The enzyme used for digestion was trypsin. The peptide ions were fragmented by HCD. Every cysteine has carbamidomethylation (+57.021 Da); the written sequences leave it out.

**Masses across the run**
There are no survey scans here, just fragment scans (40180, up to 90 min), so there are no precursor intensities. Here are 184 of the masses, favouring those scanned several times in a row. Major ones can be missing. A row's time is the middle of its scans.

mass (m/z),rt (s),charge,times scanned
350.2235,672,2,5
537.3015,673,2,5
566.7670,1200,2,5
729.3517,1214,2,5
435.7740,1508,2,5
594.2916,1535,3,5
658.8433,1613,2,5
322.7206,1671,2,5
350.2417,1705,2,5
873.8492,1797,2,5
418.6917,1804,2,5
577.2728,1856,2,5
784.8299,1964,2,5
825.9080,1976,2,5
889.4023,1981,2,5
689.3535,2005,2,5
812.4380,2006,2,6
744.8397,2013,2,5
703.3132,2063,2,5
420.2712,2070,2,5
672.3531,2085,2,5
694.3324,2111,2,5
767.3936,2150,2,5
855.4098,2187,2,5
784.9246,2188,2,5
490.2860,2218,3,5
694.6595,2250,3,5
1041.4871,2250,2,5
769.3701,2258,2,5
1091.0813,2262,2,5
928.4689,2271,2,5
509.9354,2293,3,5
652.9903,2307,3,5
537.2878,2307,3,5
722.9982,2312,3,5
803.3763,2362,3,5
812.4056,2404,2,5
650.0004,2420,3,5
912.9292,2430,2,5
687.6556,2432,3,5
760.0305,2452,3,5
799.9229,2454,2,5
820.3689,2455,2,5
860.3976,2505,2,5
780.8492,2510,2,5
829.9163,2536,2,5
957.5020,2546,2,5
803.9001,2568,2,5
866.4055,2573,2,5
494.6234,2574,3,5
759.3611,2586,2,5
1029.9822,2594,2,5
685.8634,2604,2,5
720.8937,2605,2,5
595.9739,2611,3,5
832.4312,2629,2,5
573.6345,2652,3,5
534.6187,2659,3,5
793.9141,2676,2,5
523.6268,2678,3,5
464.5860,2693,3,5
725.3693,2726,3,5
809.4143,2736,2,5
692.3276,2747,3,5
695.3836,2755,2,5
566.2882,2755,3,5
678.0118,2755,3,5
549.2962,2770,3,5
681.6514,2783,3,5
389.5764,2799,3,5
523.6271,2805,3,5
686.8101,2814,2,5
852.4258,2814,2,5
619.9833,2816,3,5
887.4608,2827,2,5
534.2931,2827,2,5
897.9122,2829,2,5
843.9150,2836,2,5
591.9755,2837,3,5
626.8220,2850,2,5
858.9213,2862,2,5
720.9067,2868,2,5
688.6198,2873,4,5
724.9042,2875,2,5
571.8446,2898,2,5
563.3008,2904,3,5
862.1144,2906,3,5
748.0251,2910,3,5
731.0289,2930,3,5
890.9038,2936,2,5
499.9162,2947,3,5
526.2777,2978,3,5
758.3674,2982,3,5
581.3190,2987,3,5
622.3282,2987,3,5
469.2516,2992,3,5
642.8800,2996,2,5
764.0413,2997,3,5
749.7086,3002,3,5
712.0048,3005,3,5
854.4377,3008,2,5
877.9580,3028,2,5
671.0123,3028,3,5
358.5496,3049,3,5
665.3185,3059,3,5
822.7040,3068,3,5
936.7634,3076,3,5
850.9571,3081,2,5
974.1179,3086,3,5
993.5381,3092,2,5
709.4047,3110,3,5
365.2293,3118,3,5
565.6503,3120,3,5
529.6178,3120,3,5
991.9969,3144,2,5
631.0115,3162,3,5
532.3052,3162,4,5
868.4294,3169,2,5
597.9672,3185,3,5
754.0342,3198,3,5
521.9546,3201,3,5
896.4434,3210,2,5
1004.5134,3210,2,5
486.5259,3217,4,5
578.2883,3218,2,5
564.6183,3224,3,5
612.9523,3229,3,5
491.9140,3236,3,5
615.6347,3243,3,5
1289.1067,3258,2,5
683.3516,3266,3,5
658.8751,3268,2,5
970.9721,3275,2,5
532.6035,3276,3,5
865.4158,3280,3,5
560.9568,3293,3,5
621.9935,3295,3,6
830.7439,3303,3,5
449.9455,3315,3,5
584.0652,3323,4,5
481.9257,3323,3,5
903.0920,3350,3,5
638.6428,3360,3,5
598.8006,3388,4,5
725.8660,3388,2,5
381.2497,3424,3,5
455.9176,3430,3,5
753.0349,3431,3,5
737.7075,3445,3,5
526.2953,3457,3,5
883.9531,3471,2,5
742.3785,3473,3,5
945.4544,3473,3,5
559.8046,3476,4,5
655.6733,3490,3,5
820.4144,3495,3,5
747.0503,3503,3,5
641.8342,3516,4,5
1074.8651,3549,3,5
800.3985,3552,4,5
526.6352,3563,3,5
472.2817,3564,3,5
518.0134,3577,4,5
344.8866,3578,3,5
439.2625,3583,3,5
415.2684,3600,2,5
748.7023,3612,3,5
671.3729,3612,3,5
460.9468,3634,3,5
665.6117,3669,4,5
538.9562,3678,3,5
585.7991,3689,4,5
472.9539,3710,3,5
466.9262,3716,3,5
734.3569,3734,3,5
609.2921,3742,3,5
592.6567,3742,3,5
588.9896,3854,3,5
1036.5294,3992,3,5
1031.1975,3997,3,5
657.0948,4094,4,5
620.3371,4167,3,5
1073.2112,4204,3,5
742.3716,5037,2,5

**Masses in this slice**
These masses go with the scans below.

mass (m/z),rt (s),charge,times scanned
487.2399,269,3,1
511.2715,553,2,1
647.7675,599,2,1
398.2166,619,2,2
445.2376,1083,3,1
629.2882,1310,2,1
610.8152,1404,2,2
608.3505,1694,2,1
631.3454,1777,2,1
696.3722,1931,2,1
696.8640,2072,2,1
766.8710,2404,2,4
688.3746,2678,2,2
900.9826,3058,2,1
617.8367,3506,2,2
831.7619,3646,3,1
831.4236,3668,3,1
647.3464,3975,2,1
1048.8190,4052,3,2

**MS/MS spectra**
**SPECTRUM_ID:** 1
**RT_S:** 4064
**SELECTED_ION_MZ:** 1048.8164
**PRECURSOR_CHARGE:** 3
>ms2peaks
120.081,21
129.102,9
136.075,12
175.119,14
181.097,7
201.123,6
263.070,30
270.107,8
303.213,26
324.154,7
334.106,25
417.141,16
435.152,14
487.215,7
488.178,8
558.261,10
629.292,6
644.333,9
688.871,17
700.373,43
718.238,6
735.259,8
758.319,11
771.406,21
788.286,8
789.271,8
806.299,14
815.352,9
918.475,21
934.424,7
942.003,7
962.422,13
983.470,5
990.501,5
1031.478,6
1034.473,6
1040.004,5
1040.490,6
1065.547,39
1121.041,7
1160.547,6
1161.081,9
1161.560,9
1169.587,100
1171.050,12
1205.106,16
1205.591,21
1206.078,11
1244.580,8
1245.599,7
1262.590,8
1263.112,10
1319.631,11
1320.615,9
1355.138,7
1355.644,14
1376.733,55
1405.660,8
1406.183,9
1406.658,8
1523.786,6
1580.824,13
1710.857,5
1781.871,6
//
Peptide matches: {"M[+15.9949]DATANDAPPEYAAEGFPTIFFAPANDKR selected as M+1": "99%"}
Fragment annotation: {"imm(F)": 120.08, "imm(Y)": 136.08, "y1": 175.12, "b2": 263.07, "b3-64": 270.11, "y2": 303.21, "int PPE": 324.15, "b3": 334.11, "b4-18": 417.14, "b4": 435.15, "int PPEY": 487.22, "b5-18": 488.18, "int PPEYAA": 629.29, "y12^2": 688.87, "y6": 700.37, "b7-17": 718.24, "b7": 735.26, "y7": 771.41, "b8-18": 788.29, "b8-17": 789.27, "b8": 806.30, "y8": 918.48, "y9": 1065.55, "y20^2": 1121.04, "y21-17^2": 1161.08, "y21^2": 1169.59, "y22^2": 1205.11, "y23^2": 1262.59, "y24^2": 1319.63, "y25^2": 1355.14, "y25^2 13C": 1355.64, "y12": 1376.73, "y26^2": 1405.66, "y13": 1523.79, "y14": 1580.82}

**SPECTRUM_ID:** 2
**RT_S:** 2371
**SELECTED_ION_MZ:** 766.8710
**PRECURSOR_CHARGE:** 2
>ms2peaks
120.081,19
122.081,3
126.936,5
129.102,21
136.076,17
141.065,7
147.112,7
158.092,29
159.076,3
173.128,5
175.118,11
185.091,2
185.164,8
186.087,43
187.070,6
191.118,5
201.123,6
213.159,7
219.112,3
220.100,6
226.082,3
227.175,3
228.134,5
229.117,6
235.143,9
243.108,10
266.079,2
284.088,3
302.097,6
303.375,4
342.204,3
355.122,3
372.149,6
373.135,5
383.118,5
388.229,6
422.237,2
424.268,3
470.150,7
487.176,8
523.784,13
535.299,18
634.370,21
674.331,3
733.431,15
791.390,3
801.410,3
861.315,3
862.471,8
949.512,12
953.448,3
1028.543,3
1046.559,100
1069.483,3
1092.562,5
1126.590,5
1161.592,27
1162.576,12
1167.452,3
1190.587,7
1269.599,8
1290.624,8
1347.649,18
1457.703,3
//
Peptide matches: {"NAGEDPSEVVFNVR": "99%"}
Fragment annotation: {"imm(F)": 120.08, "a2": 158.09, "int GE-28": 159.08, "y1": 175.12, "int PS": 185.09, "b2": 186.09, "int GE": 187.07, "int EV-28": 201.12, "b3-17": 226.08, "int EV": 229.12, "b3": 243.11, "int GED-18": 284.09, "int GED": 302.10, "b4-17": 355.12, "b4": 372.15, "int AGED": 373.14, "y3": 388.23, "b5-17": 470.15, "b5": 487.18, "y9^2": 523.78, "y4": 535.30, "y5": 634.37, "y12^2": 674.33, "y6": 733.43, "y7": 862.47, "y8": 949.51, "y9-18": 1028.54, "y9": 1046.56, "y10": 1161.59, "y11": 1290.62, "y12": 1347.65}

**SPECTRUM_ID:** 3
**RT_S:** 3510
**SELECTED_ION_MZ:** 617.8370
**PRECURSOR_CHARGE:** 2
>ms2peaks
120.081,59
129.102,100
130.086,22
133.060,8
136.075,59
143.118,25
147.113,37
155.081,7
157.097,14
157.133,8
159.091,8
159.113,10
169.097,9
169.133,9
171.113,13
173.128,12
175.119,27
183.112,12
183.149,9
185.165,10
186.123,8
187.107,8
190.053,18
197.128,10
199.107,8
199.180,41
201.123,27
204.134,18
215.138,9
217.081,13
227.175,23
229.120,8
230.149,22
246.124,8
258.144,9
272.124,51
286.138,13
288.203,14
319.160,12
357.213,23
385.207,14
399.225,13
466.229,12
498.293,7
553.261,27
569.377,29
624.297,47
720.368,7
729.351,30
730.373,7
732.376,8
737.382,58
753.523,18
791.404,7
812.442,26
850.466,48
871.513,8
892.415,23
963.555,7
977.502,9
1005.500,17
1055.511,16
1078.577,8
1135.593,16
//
Peptide matches: {"VGDILLASFDGK": "99%"}
Fragment annotation: {"imm(F)": 120.08, "a2": 129.10, "y1-17": 130.09, "y1": 147.11, "b2": 157.10, "y2-18": 186.12, "y2-17": 187.11, "int IL-28": 199.18, "int DI-28": 201.12, "y2": 204.13, "int IL": 227.18, "int DI": 229.12, "b3": 272.12, "int GDI": 286.14, "y3": 319.16, "a4": 357.21, "b4": 385.21, "int GDIL": 399.23, "y4": 466.23, "b5": 498.29, "y5": 553.26, "y6": 624.30, "y7": 737.38, "y8": 850.47, "y9": 963.56, "y10": 1078.58, "y11": 1135.59}

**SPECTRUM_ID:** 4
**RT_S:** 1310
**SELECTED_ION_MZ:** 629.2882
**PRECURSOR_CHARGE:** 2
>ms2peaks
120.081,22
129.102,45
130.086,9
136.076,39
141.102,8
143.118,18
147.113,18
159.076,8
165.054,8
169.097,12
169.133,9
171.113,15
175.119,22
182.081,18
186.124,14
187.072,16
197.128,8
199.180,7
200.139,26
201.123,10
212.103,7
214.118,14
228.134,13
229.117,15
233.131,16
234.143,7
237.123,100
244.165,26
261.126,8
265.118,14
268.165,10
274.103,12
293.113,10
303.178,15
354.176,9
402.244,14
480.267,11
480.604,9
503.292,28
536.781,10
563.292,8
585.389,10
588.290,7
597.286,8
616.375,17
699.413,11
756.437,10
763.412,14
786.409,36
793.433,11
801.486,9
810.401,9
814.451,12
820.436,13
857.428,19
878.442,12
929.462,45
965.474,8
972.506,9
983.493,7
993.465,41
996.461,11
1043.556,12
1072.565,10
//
Peptide matches: {"TYDDM[+15.9949]LTVQR": "90%"}
Fragment annotation: {"imm(Y)": 136.08, "y1": 175.12, "a2": 237.12, "b2": 265.12, "y2": 303.18, "y3": 402.24, "y4": 503.29, "y5": 616.38, "y6-64": 699.41, "y6": 763.41, "y7": 878.44, "y8-64": 929.46, "y8": 993.47}

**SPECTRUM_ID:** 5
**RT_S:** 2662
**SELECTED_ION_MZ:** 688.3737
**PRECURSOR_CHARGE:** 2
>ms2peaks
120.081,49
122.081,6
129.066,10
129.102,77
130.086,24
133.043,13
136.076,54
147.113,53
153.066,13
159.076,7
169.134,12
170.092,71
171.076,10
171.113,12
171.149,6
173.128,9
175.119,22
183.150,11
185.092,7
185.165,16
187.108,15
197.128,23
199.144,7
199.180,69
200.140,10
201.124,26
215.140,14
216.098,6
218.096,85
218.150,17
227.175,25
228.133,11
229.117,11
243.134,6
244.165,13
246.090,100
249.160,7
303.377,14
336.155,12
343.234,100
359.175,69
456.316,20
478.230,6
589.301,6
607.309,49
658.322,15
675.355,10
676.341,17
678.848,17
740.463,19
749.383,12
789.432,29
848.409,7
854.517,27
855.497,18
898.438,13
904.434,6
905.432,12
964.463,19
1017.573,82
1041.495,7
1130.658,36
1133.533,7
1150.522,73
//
Peptide matches: {"NMIYNGQVIPVK": "99%"}
Fragment annotation: {"y1-18": 129.10, "y1-17": 130.09, "imm(Y)": 136.08, "y1": 147.11, "int PV-28": 169.13, "int PV": 197.13, "int QV-28": 200.14, "a2": 218.10, "int QV": 228.13, "b2": 246.09, "y3": 343.23, "b3": 359.18, "y4": 456.32, "y7": 740.46, "y8": 854.52, "y9": 1017.57, "y10": 1130.66}

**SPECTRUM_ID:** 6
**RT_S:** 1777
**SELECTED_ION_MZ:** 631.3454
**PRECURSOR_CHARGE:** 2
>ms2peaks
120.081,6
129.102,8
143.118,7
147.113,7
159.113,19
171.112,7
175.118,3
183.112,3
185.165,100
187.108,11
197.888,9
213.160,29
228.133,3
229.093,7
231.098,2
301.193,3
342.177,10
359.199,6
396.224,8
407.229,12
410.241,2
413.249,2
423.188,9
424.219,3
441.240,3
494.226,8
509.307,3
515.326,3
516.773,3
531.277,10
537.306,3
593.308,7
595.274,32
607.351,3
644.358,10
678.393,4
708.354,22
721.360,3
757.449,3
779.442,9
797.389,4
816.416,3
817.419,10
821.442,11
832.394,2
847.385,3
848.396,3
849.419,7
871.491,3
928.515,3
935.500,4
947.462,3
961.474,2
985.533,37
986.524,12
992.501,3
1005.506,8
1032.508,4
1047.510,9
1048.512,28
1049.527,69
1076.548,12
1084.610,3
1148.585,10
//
Peptide matches: {"IVGGNLITAM[+15.9949]EK": "99%"}
Fragment annotation: {"y1-18": 129.10, "y1": 147.11, "a2": 185.17, "b2": 213.16, "int NL": 228.13, "int GGN": 229.09, "int GGNL": 342.18, "a5": 413.25, "y3": 423.19, "b5-17": 424.22, "b5": 441.24, "y4": 494.23, "y5-64": 531.28, "b6-17": 537.31, "y5": 595.27, "y6-64": 644.36, "y6": 708.35, "y7": 821.44, "y8-64": 871.49, "y8": 935.50, "y10-64": 985.53, "b10": 986.52, "y9": 992.50, "y10-17": 1032.51, "y10": 1049.53, "y11": 1148.59}

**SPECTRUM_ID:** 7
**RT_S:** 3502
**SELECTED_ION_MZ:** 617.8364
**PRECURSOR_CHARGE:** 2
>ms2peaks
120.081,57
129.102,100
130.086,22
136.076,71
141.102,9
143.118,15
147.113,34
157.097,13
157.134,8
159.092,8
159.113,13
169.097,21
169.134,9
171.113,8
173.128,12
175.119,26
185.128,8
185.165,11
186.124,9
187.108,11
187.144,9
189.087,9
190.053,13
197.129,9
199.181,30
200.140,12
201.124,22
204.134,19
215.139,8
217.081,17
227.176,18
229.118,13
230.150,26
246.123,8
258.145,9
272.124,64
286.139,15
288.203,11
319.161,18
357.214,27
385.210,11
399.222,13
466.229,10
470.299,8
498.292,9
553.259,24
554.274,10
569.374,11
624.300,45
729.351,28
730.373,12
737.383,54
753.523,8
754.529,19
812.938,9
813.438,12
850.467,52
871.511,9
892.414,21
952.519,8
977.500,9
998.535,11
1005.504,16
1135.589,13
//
Same precursor as scan 3 and at about the same time. Recurring here: that scan's y2, y3, y4, y5, y6, y7, y8 and y11.
Peptide matches: {"VGDILLASFDGK": "99%"}
Fragment annotation: {"imm(F)": 120.08, "a2": 129.10, "y1-17": 130.09, "y1": 147.11, "b2": 157.10, "int LA-28": 157.13, "int LA": 185.13, "y2-18": 186.12, "y2-17": 187.11, "int IL-28": 199.18, "int DI-28": 201.12, "y2": 204.13, "int IL": 227.18, "int DI": 229.12, "b3": 272.12, "int GDI": 286.14, "y3": 319.16, "a4": 357.21, "b4": 385.21, "int GDIL": 399.22, "y4": 466.23, "a5": 470.30, "b5": 498.29, "y5": 553.26, "y6": 624.30, "y7": 737.38, "y8": 850.47, "y11": 1135.59}

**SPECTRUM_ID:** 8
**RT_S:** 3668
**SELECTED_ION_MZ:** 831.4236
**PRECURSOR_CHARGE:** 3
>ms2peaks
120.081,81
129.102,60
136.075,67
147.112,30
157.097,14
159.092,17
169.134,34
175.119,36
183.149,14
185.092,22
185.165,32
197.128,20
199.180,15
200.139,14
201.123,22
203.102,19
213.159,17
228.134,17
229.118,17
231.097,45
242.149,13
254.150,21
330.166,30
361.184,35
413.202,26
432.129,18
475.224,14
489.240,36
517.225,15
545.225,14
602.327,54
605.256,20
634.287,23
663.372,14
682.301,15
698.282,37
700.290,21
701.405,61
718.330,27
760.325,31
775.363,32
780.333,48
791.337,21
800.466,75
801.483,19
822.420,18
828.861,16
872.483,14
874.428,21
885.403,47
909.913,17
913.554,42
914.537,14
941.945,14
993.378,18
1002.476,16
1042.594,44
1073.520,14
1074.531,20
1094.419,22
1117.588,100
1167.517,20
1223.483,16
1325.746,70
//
Peptide matches: {"TEVFSTATDSQPSVEIVVLQGER": "99%"}
Fragment annotation: {"imm(F)": 120.08, "y1": 175.12, "a2": 203.10, "b2": 231.10, "b3": 330.17, "y3": 361.18, "int PSVE": 413.20, "y4": 489.24, "y5": 602.33, "y12^2": 663.37, "y6": 701.41, "y7": 800.47, "y8": 913.55, "y9": 1042.59, "b11": 1167.52, "y12": 1325.75}

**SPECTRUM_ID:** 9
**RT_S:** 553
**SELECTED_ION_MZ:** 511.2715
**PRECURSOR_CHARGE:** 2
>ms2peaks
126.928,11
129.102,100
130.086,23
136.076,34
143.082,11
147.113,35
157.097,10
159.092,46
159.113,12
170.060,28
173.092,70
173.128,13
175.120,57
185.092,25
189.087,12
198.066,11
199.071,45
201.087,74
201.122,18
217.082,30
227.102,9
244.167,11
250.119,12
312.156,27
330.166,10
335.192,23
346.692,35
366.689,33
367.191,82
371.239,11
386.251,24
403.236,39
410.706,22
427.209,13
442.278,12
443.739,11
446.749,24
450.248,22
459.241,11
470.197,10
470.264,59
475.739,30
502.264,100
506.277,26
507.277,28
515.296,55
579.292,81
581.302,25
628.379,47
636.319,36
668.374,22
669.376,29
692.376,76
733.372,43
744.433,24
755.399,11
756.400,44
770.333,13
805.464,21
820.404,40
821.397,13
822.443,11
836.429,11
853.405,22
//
Peptide matches: {"ESLLEM[+15.9949]KR": "99%"}
Fragment annotation: {"y1": 175.12, "a2": 189.09, "b2-18": 199.07, "b2": 217.08, "b3-18": 312.16, "b3": 330.17, "y5^2": 346.69, "y3-64": 386.25, "y6^2": 403.24, "y7^2": 446.75, "y3": 450.25, "precursor-18^2": 502.26, "y4-64": 515.30, "y4": 579.29, "y5-64": 628.38, "y5": 692.38, "y6": 805.46}

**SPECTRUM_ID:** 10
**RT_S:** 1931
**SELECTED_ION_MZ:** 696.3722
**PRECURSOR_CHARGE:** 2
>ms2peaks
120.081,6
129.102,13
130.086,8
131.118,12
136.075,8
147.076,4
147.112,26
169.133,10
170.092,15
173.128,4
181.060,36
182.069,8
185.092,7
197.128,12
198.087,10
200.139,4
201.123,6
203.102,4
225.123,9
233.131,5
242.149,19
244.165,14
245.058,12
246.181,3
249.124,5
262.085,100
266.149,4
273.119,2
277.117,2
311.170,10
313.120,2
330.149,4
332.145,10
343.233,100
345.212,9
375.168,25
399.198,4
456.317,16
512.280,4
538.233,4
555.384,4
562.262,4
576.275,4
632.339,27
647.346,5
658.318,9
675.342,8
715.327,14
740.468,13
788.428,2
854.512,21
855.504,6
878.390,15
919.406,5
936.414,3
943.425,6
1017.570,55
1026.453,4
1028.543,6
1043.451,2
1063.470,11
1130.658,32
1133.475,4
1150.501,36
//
Compared with scan 5, the neutral mass is about 16.00 Da heavier. The peaks in common include that scan's y1, y3, y4, y7, y8, y9 and y10. Moved by the same mass: scan 5's b2 to 262.09, b3 to 375.17.
Peptide matches: {"NM[+15.9949]IYNGQVIPVK": "99%"}
Fragment annotation: {"y1-18": 129.10, "y1-17": 130.09, "imm(Y)": 136.08, "y1": 147.11, "int PV-28": 169.13, "int PV": 197.13, "b2-64": 198.09, "b2-17": 245.06, "y2": 246.18, "b2": 262.09, "b3-64": 311.17, "y3": 343.23, "b3": 375.17, "int NGQV": 399.20, "y4": 456.32, "b4": 538.23, "y5": 555.38, "y7": 740.47, "y8": 854.51, "b8-17": 919.41, "b8": 936.41, "y9": 1017.57, "y10": 1130.66}

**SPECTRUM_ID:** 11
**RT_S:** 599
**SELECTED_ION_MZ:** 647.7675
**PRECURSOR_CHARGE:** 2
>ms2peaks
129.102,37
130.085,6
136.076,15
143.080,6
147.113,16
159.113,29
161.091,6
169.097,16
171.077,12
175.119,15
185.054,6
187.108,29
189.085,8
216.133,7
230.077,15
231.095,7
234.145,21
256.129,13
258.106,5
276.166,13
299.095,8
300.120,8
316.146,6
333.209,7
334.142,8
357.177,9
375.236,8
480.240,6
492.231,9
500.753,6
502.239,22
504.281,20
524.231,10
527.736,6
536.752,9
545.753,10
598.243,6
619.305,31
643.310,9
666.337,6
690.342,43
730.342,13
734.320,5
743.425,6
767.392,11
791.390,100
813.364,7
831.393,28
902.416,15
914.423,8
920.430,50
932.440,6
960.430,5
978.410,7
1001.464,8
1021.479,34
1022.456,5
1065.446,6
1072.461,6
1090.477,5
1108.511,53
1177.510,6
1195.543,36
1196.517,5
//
Peptide matches: {"DNSM[+15.9949]TSYM[+15.9949]VSK": "99%"}
Fragment annotation: {"y1-18": 129.10, "y1-17": 130.09, "imm(Y)": 136.08, "y1": 147.11, "y2-18": 216.13, "b2": 230.08, "y2": 234.15, "b3-18": 299.10, "y3": 333.21, "y4": 480.24, "y9-18^2": 524.23, "y5": 643.31, "y6": 730.34, "y7-64": 767.39, "y7": 831.39, "y8-64": 914.42, "y8-18": 960.43, "y8": 978.41, "y9-64": 1001.46, "y9": 1065.45}
Further peaks fit a co-eluting peptide: VSSTETADEVTR, charge 2, m/z 647.81; its peaks: y1 175.12, b2 187.11, y2 276.17, y3 375.24, y5 619.31, y6 690.34, y7 791.39, y8 920.43, y9 1021.48, y10 1108.51, y11 1195.54

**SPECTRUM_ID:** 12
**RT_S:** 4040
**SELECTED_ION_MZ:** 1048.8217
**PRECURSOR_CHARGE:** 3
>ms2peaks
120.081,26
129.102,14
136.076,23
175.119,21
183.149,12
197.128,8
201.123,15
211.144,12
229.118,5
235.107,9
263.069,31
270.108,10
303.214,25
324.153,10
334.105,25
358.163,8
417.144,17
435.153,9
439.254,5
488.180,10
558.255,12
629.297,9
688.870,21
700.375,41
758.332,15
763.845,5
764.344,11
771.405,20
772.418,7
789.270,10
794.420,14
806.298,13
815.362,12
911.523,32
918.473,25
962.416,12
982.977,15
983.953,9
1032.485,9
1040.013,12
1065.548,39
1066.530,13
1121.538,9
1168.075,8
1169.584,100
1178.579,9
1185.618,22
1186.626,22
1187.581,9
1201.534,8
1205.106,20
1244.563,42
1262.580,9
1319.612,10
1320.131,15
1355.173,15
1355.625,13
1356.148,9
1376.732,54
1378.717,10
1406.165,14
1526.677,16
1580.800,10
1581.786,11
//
Peptide matches: {"M[+15.9949]DATANDAPPEYAAEGFPTIFFAPANDKR selected as M+1": "95%"}
Fragment annotation: {"imm(F)": 120.08, "imm(Y)": 136.08, "y1": 175.12, "int YA": 235.11, "b2": 263.07, "b3-64": 270.11, "y2": 303.21, "int PPE": 324.15, "b3": 334.11, "b4-18": 417.14, "b4": 435.15, "b5-18": 488.18, "int PPEYA": 558.26, "int PPEYAA": 629.30, "y12^2": 688.87, "y6": 700.38, "y7": 771.41, "b8-17": 789.27, "b8": 806.30, "y8": 918.47, "y9": 1065.55, "y21^2": 1169.58, "y22^2": 1205.11, "y24^2": 1319.61, "y25^2": 1355.17, "y12": 1376.73, "y14": 1580.80}

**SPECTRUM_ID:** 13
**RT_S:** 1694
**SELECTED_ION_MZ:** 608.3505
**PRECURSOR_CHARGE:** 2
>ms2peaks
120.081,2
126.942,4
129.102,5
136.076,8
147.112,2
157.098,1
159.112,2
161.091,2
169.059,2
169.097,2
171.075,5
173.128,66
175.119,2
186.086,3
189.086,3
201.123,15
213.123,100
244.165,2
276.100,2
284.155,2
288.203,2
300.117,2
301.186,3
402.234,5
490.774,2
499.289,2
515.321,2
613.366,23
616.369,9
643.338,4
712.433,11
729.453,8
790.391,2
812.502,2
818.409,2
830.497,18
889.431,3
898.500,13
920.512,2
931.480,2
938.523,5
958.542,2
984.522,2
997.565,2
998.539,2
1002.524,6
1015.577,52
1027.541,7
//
Peptide matches: {"TVGQTLTLTGPK": "99%"}
Fragment annotation: {"y1-18": 129.10, "y1": 147.11, "int VG": 157.10, "a2": 173.13, "int GQ": 186.09, "b2": 201.12, "y2": 244.17, "y3": 301.19, "y4": 402.23, "y10-18^2": 499.29, "y5": 515.32, "y6": 616.37, "y7": 729.45, "y8": 830.50, "y10-18": 997.57, "y10": 1015.58}
Further peaks fit a co-eluting peptide: STEGEVPVELR, charge 2, m/z 608.31; its peaks: y1 175.12, b2 189.09, y2 288.20, y5 613.37, y6 712.43, y8 898.50, y9 1027.54

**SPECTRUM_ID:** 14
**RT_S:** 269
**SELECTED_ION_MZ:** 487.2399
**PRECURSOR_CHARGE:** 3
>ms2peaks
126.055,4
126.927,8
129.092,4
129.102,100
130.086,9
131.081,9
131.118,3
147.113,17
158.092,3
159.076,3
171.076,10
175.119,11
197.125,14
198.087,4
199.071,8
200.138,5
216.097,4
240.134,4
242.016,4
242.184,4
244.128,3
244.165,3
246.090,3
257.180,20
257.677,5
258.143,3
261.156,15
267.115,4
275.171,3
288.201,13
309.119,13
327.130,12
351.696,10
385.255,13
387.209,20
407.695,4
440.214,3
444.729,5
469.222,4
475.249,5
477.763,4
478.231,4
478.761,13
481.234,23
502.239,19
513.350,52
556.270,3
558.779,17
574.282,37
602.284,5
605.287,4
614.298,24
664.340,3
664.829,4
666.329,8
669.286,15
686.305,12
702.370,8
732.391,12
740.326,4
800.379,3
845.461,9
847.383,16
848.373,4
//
Peptide matches: {"QSQLDDAKSPEGGK": "99%"}
Fragment annotation: {"y1-18": 129.10, "y1-17": 130.09, "y3^2": 131.08, "y1": 147.11, "b2-18": 198.09, "b2-17": 199.07, "int AK": 200.14, "b2": 216.10, "y5^2": 244.13, "y3": 261.16, "b3-17": 327.13, "y7^2": 351.70, "y8^2": 387.21, "b4-17": 440.21, "y9^2": 444.73, "b9-18^2": 478.23, "precursor-18^3": 481.23, "y10^2": 502.24, "y6-18": 556.27, "y11^2": 558.78, "y6": 574.28, "y12-17^2": 614.30, "y13^2": 666.33, "b6-18": 669.29, "y7": 702.37, "b7-18": 740.33}

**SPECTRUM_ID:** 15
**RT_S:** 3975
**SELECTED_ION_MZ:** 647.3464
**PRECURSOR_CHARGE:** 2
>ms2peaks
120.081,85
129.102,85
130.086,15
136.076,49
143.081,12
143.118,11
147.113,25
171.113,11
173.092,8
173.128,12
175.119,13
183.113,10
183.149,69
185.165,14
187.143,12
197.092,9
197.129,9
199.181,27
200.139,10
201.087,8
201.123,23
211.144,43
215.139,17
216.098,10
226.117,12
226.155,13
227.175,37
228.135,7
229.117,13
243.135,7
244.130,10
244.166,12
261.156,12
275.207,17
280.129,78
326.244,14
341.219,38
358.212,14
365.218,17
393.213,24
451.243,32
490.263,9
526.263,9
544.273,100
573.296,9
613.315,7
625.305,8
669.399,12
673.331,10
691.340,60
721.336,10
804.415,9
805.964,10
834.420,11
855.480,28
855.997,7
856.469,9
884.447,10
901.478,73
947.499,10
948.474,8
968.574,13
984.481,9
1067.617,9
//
Peptide matches: {"[-17.0265]-QAPLPLFPGENK": "99%"}
Fragment annotation: {"imm(F)": 120.08, "y1-18": 129.10, "y1-17": 130.09, "y1": 147.11, "int PL-28": 183.15, "int PL": 211.14, "y2-17": 244.13, "y2": 261.16, "b3": 280.13, "int PLF": 358.21, "a4": 365.22, "b4": 393.21, "y8^2": 451.24, "b5": 490.26, "y5-18": 526.26, "y5": 544.27, "y6-18": 673.33, "y6": 691.34, "y8-17": 884.45, "y8": 901.48}

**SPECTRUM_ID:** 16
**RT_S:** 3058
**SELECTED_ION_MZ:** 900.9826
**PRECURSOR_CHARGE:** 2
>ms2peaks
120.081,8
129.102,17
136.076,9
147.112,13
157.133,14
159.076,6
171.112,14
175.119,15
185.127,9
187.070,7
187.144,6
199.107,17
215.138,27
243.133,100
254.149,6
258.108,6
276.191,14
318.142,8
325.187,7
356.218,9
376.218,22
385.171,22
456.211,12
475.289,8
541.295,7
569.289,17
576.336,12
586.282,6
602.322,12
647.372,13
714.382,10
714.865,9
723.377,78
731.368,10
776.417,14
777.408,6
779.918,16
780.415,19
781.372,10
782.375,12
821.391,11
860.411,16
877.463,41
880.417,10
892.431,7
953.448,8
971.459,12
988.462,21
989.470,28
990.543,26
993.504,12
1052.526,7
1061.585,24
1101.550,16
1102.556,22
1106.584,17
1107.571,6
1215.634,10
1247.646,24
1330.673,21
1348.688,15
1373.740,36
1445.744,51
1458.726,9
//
Peptide matches: {"LEIPTGEALTEATVTQK": "99%"}
Fragment annotation: {"y1-18": 129.10, "y1": 147.11, "int TG": 159.08, "int PT-28": 171.11, "int GE": 187.07, "int PT": 199.11, "a2": 215.14, "b2": 243.13, "int GEA": 258.11, "b3": 356.22, "y3": 376.22, "int PTGE": 385.17, "int PTGEA": 456.21, "y4": 475.29, "int PTGEAL": 569.29, "y5": 576.34, "y6": 647.37, "y14-17^2": 714.87, "y14^2": 723.38, "y7": 776.42, "y15^2": 779.92, "y15^2 13C": 780.42, "y8": 877.46, "y9": 990.54, "y10": 1061.59, "y12": 1247.65, "y13-18": 1330.67, "y13": 1348.69, "y14": 1445.74}
Further peaks fit a co-eluting peptide: AISAQDLLQEEGELQR, charge 2, m/z 900.46; its peaks: y1 175.12, b2 185.13, b6 586.28, y5 602.32, y6 731.37, y7 860.41, y8 988.46, y9 1101.55

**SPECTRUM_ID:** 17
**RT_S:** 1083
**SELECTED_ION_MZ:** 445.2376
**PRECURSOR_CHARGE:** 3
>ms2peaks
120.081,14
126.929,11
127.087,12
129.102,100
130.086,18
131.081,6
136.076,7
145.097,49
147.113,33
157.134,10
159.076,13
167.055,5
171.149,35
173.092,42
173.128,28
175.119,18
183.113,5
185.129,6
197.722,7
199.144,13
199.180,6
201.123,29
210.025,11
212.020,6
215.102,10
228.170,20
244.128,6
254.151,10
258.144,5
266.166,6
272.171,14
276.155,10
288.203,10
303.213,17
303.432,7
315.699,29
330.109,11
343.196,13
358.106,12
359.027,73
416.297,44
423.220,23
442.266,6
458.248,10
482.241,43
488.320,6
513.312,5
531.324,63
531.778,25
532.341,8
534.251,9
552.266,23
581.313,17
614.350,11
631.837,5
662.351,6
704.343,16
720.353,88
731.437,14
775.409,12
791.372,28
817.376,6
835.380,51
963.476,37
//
Peptide matches: {"TAVQEHHDKLR": "99%"}
Fragment annotation: {"a2": 145.10, "b2": 173.09, "y1": 175.12, "b3-18": 254.15, "y4^2": 266.17, "y2": 288.20, "y3": 416.30, "y4-18": 513.31, "y4": 531.32, "y8^2": 531.78, "y9^2": 581.31}

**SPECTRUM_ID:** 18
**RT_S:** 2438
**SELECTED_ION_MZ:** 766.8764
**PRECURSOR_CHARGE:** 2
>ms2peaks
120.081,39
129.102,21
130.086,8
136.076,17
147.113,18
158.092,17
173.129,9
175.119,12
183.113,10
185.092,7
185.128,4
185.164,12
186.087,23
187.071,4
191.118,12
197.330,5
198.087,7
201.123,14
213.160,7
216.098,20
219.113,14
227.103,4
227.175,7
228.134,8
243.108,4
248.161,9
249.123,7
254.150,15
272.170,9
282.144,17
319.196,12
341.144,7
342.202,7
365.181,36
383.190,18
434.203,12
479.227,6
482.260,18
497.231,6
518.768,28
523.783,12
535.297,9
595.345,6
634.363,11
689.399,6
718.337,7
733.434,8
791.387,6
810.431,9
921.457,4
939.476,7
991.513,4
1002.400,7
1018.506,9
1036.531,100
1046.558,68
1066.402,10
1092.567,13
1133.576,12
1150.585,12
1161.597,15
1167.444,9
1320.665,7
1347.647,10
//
The same precursor as scan 2. Recurring here: that scan's y1, y4, y5, y6, y9, y9^2, y10 and y12.
Peptide matches: {"NAGEDPSEVVFNVR": "90%"}
Fragment annotation: {"imm(F)": 120.08, "a2": 158.09, "y1": 175.12, "b2": 186.09, "b3": 243.11, "y9^2": 523.78, "y4": 535.30, "y5": 634.36, "y6": 733.43, "y9": 1046.56, "y10": 1161.60, "y12": 1347.65}

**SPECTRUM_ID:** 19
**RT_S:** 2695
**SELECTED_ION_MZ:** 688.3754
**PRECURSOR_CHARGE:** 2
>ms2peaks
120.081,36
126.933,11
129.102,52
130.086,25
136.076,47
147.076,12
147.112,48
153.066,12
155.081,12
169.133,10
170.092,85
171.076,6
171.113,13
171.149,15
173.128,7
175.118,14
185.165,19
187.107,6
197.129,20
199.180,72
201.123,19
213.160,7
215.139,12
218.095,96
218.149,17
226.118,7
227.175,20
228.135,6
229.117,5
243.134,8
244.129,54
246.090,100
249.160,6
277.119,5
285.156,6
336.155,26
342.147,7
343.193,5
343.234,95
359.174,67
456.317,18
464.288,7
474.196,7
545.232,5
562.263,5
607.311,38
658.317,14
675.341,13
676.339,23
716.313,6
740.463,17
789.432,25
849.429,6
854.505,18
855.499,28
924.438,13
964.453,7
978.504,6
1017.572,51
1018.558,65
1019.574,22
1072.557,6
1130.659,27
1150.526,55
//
The same precursor as scan 5. Recurring here: that scan's b3, y1, y3, y4, y7, y8, y9 and y10.
Peptide matches: {"NMIYNGQVIPVK": "99%"}
Fragment annotation: {"y1-18": 129.10, "y1-17": 130.09, "imm(Y)": 136.08, "y1": 147.11, "a2": 218.10, "b2": 246.09, "int GQV": 285.16, "b3-17": 342.15, "y3": 343.23, "b3": 359.17, "y4": 456.32, "y7": 740.46, "y8": 854.51, "y9": 1017.57, "y10": 1130.66}

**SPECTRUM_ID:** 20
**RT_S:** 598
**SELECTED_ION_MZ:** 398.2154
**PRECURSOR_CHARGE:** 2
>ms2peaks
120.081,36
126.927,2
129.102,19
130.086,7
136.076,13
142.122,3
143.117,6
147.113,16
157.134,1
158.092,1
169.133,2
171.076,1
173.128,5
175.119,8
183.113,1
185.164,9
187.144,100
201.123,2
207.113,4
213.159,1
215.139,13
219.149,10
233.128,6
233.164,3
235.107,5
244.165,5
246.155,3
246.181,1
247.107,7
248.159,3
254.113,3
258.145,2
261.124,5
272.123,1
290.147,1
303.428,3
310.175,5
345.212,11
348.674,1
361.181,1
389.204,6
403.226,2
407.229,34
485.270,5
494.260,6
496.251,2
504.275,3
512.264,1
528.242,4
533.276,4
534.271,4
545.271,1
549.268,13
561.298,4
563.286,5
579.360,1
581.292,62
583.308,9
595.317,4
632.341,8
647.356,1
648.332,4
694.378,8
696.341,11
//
Peptide matches: {"TLSSPYK": "99%"}
Fragment annotation: {"y1-18": 129.10, "y1-17": 130.09, "imm(Y)": 136.08, "y1": 147.11, "int LS-28": 173.13, "int LS-18": 183.11, "a2": 187.14, "int LS": 201.12, "b2": 215.14, "int PY-28": 233.13, "int SSP-18": 254.11, "int PY": 261.12, "int SSP": 272.12, "y2": 310.18, "b4": 389.20, "y3": 407.23, "y4": 494.26, "y5-18": 563.29, "y5": 581.29, "y6": 694.38}

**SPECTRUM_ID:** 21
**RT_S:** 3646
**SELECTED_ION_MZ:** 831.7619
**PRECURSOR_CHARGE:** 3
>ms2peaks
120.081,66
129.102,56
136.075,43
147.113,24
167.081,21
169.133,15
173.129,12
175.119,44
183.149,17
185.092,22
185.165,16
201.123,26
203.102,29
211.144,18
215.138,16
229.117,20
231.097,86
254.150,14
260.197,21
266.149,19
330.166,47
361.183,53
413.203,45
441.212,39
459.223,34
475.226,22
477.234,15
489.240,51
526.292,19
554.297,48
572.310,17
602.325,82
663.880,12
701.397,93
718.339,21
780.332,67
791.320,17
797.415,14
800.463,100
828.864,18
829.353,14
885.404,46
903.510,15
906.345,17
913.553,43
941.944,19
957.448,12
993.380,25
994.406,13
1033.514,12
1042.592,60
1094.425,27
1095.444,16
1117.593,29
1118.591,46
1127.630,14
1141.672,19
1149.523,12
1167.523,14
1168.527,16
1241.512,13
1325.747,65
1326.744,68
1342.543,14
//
Peptide matches: {"TEVFSTATDSQPSVEIVVLQGER selected as M+1": "99%"}
Fragment annotation: {"imm(F)": 120.08, "int PS-18": 167.08, "y1": 175.12, "int PS": 185.09, "int EV-28": 201.12, "a2": 203.10, "int EV": 229.12, "b2": 231.10, "b3": 330.17, "y3": 361.18, "int PSVE": 413.20, "b4-18": 459.22, "b4": 477.23, "y4": 489.24, "y5": 602.33, "y6": 701.40, "b7-18": 718.34, "y7": 800.46, "y8": 913.55, "y9": 1042.59, "y10": 1141.67, "b11-18": 1149.52, "b11": 1167.52, "b11 13C": 1168.53, "y12": 1325.75, "y12 13C": 1326.74}

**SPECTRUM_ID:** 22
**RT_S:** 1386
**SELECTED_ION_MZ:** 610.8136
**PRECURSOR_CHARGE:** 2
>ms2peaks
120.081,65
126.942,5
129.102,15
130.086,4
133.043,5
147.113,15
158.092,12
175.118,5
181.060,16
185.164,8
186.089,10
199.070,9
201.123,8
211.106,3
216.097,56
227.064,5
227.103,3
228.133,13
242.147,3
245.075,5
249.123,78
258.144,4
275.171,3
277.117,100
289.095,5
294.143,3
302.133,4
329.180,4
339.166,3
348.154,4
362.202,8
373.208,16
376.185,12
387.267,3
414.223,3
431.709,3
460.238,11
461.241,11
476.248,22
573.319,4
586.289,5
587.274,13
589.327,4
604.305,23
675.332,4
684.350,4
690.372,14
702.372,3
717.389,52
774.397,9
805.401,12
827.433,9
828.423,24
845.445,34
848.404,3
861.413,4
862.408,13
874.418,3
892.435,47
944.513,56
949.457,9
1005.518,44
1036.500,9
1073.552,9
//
Peptide matches: {"FEVQLQNSQK": "90%"}
Fragment annotation: {"imm(F)": 120.08, "y1-18": 129.10, "y1-17": 130.09, "y1": 147.11, "int SQ": 216.10, "int VQ": 228.13, "int QL": 242.15, "a2": 249.12, "y2-17": 258.14, "y2": 275.17, "b2": 277.12, "y5-17^2": 294.14, "y3": 362.20, "b3": 376.19, "y7-18^2": 414.22, "y4": 476.25, "y5-18": 586.29, "y5-17": 587.27, "y5": 604.31, "y6": 717.39, "y7-18": 827.43, "y7-17": 828.42, "y7": 845.45, "y8": 944.51, "y9": 1073.55}

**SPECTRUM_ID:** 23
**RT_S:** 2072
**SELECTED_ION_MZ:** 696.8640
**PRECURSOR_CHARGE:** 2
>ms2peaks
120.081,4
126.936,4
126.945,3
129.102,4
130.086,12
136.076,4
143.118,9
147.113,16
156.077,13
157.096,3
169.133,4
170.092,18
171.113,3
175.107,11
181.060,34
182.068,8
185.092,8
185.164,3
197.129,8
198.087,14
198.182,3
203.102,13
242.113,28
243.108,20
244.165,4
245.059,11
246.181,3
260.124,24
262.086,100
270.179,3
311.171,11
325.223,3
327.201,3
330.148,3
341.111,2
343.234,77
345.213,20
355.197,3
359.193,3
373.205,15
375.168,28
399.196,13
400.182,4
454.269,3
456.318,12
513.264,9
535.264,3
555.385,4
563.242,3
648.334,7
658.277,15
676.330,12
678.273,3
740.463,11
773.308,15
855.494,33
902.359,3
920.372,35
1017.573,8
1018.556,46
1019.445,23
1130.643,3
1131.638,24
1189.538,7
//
Relative to scan 10, this peptide measures about 0.98 Da heavier. Recurring here: scan 10's b2, b3, y1, y2, y3, y4, y5 and y7. Shifted by that mass: scan 10's y8 to 855.49, y9 to 1018.56, y10 to 1131.64.
Peptide matches: {"NM[+15.9949]IYN[+0.9840]GQVIPVK": "99%"}
Fragment annotation: {"y1-18": 129.10, "y1-17": 130.09, "imm(Y)": 136.08, "y1": 147.11, "int PV-28": 169.13, "int PV": 197.13, "b2-64": 198.09, "b2-17": 245.06, "y2": 246.18, "b2": 262.09, "b3-64": 311.17, "y3-18": 325.22, "y3": 343.23, "b3": 375.17, "int N[+0.9840]GQV": 400.18, "y4": 456.32, "y5": 555.39, "y7": 740.46, "y8": 855.49, "b8-17": 920.37, "y9": 1018.56, "y10": 1131.64}

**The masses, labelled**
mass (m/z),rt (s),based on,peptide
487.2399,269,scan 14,QSQLDDAKSPEGGK
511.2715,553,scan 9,ESLLEM[+15.9949]KR
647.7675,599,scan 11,DNSM[+15.9949]TSYM[+15.9949]VSK
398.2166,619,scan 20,TLSSPYK
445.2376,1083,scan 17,TAVQEHHDKLR
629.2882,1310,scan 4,TYDDM[+15.9949]LTVQR
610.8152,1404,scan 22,FEVQLQNSQK
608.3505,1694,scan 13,TVGQTLTLTGPK
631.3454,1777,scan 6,IVGGNLITAM[+15.9949]EK
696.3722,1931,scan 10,NM[+15.9949]IYNGQVIPVK
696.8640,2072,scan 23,NM[+15.9949]IYN[+0.9840]GQVIPVK
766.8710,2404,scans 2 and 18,NAGEDPSEVVFNVR
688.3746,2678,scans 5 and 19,NMIYNGQVIPVK
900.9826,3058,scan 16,LEIPTGEALTEATVTQK
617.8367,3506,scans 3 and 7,VGDILLASFDGK
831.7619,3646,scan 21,TEVFSTATDSQPSVEIVVLQGER selected as M+1
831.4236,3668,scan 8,TEVFSTATDSQPSVEIVVLQGER
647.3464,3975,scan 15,[-17.0265]-QAPLPLFPGENK
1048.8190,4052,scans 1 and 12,M[+15.9949]DATANDAPPEYAAEGFPTIFFAPANDKR selected as M+1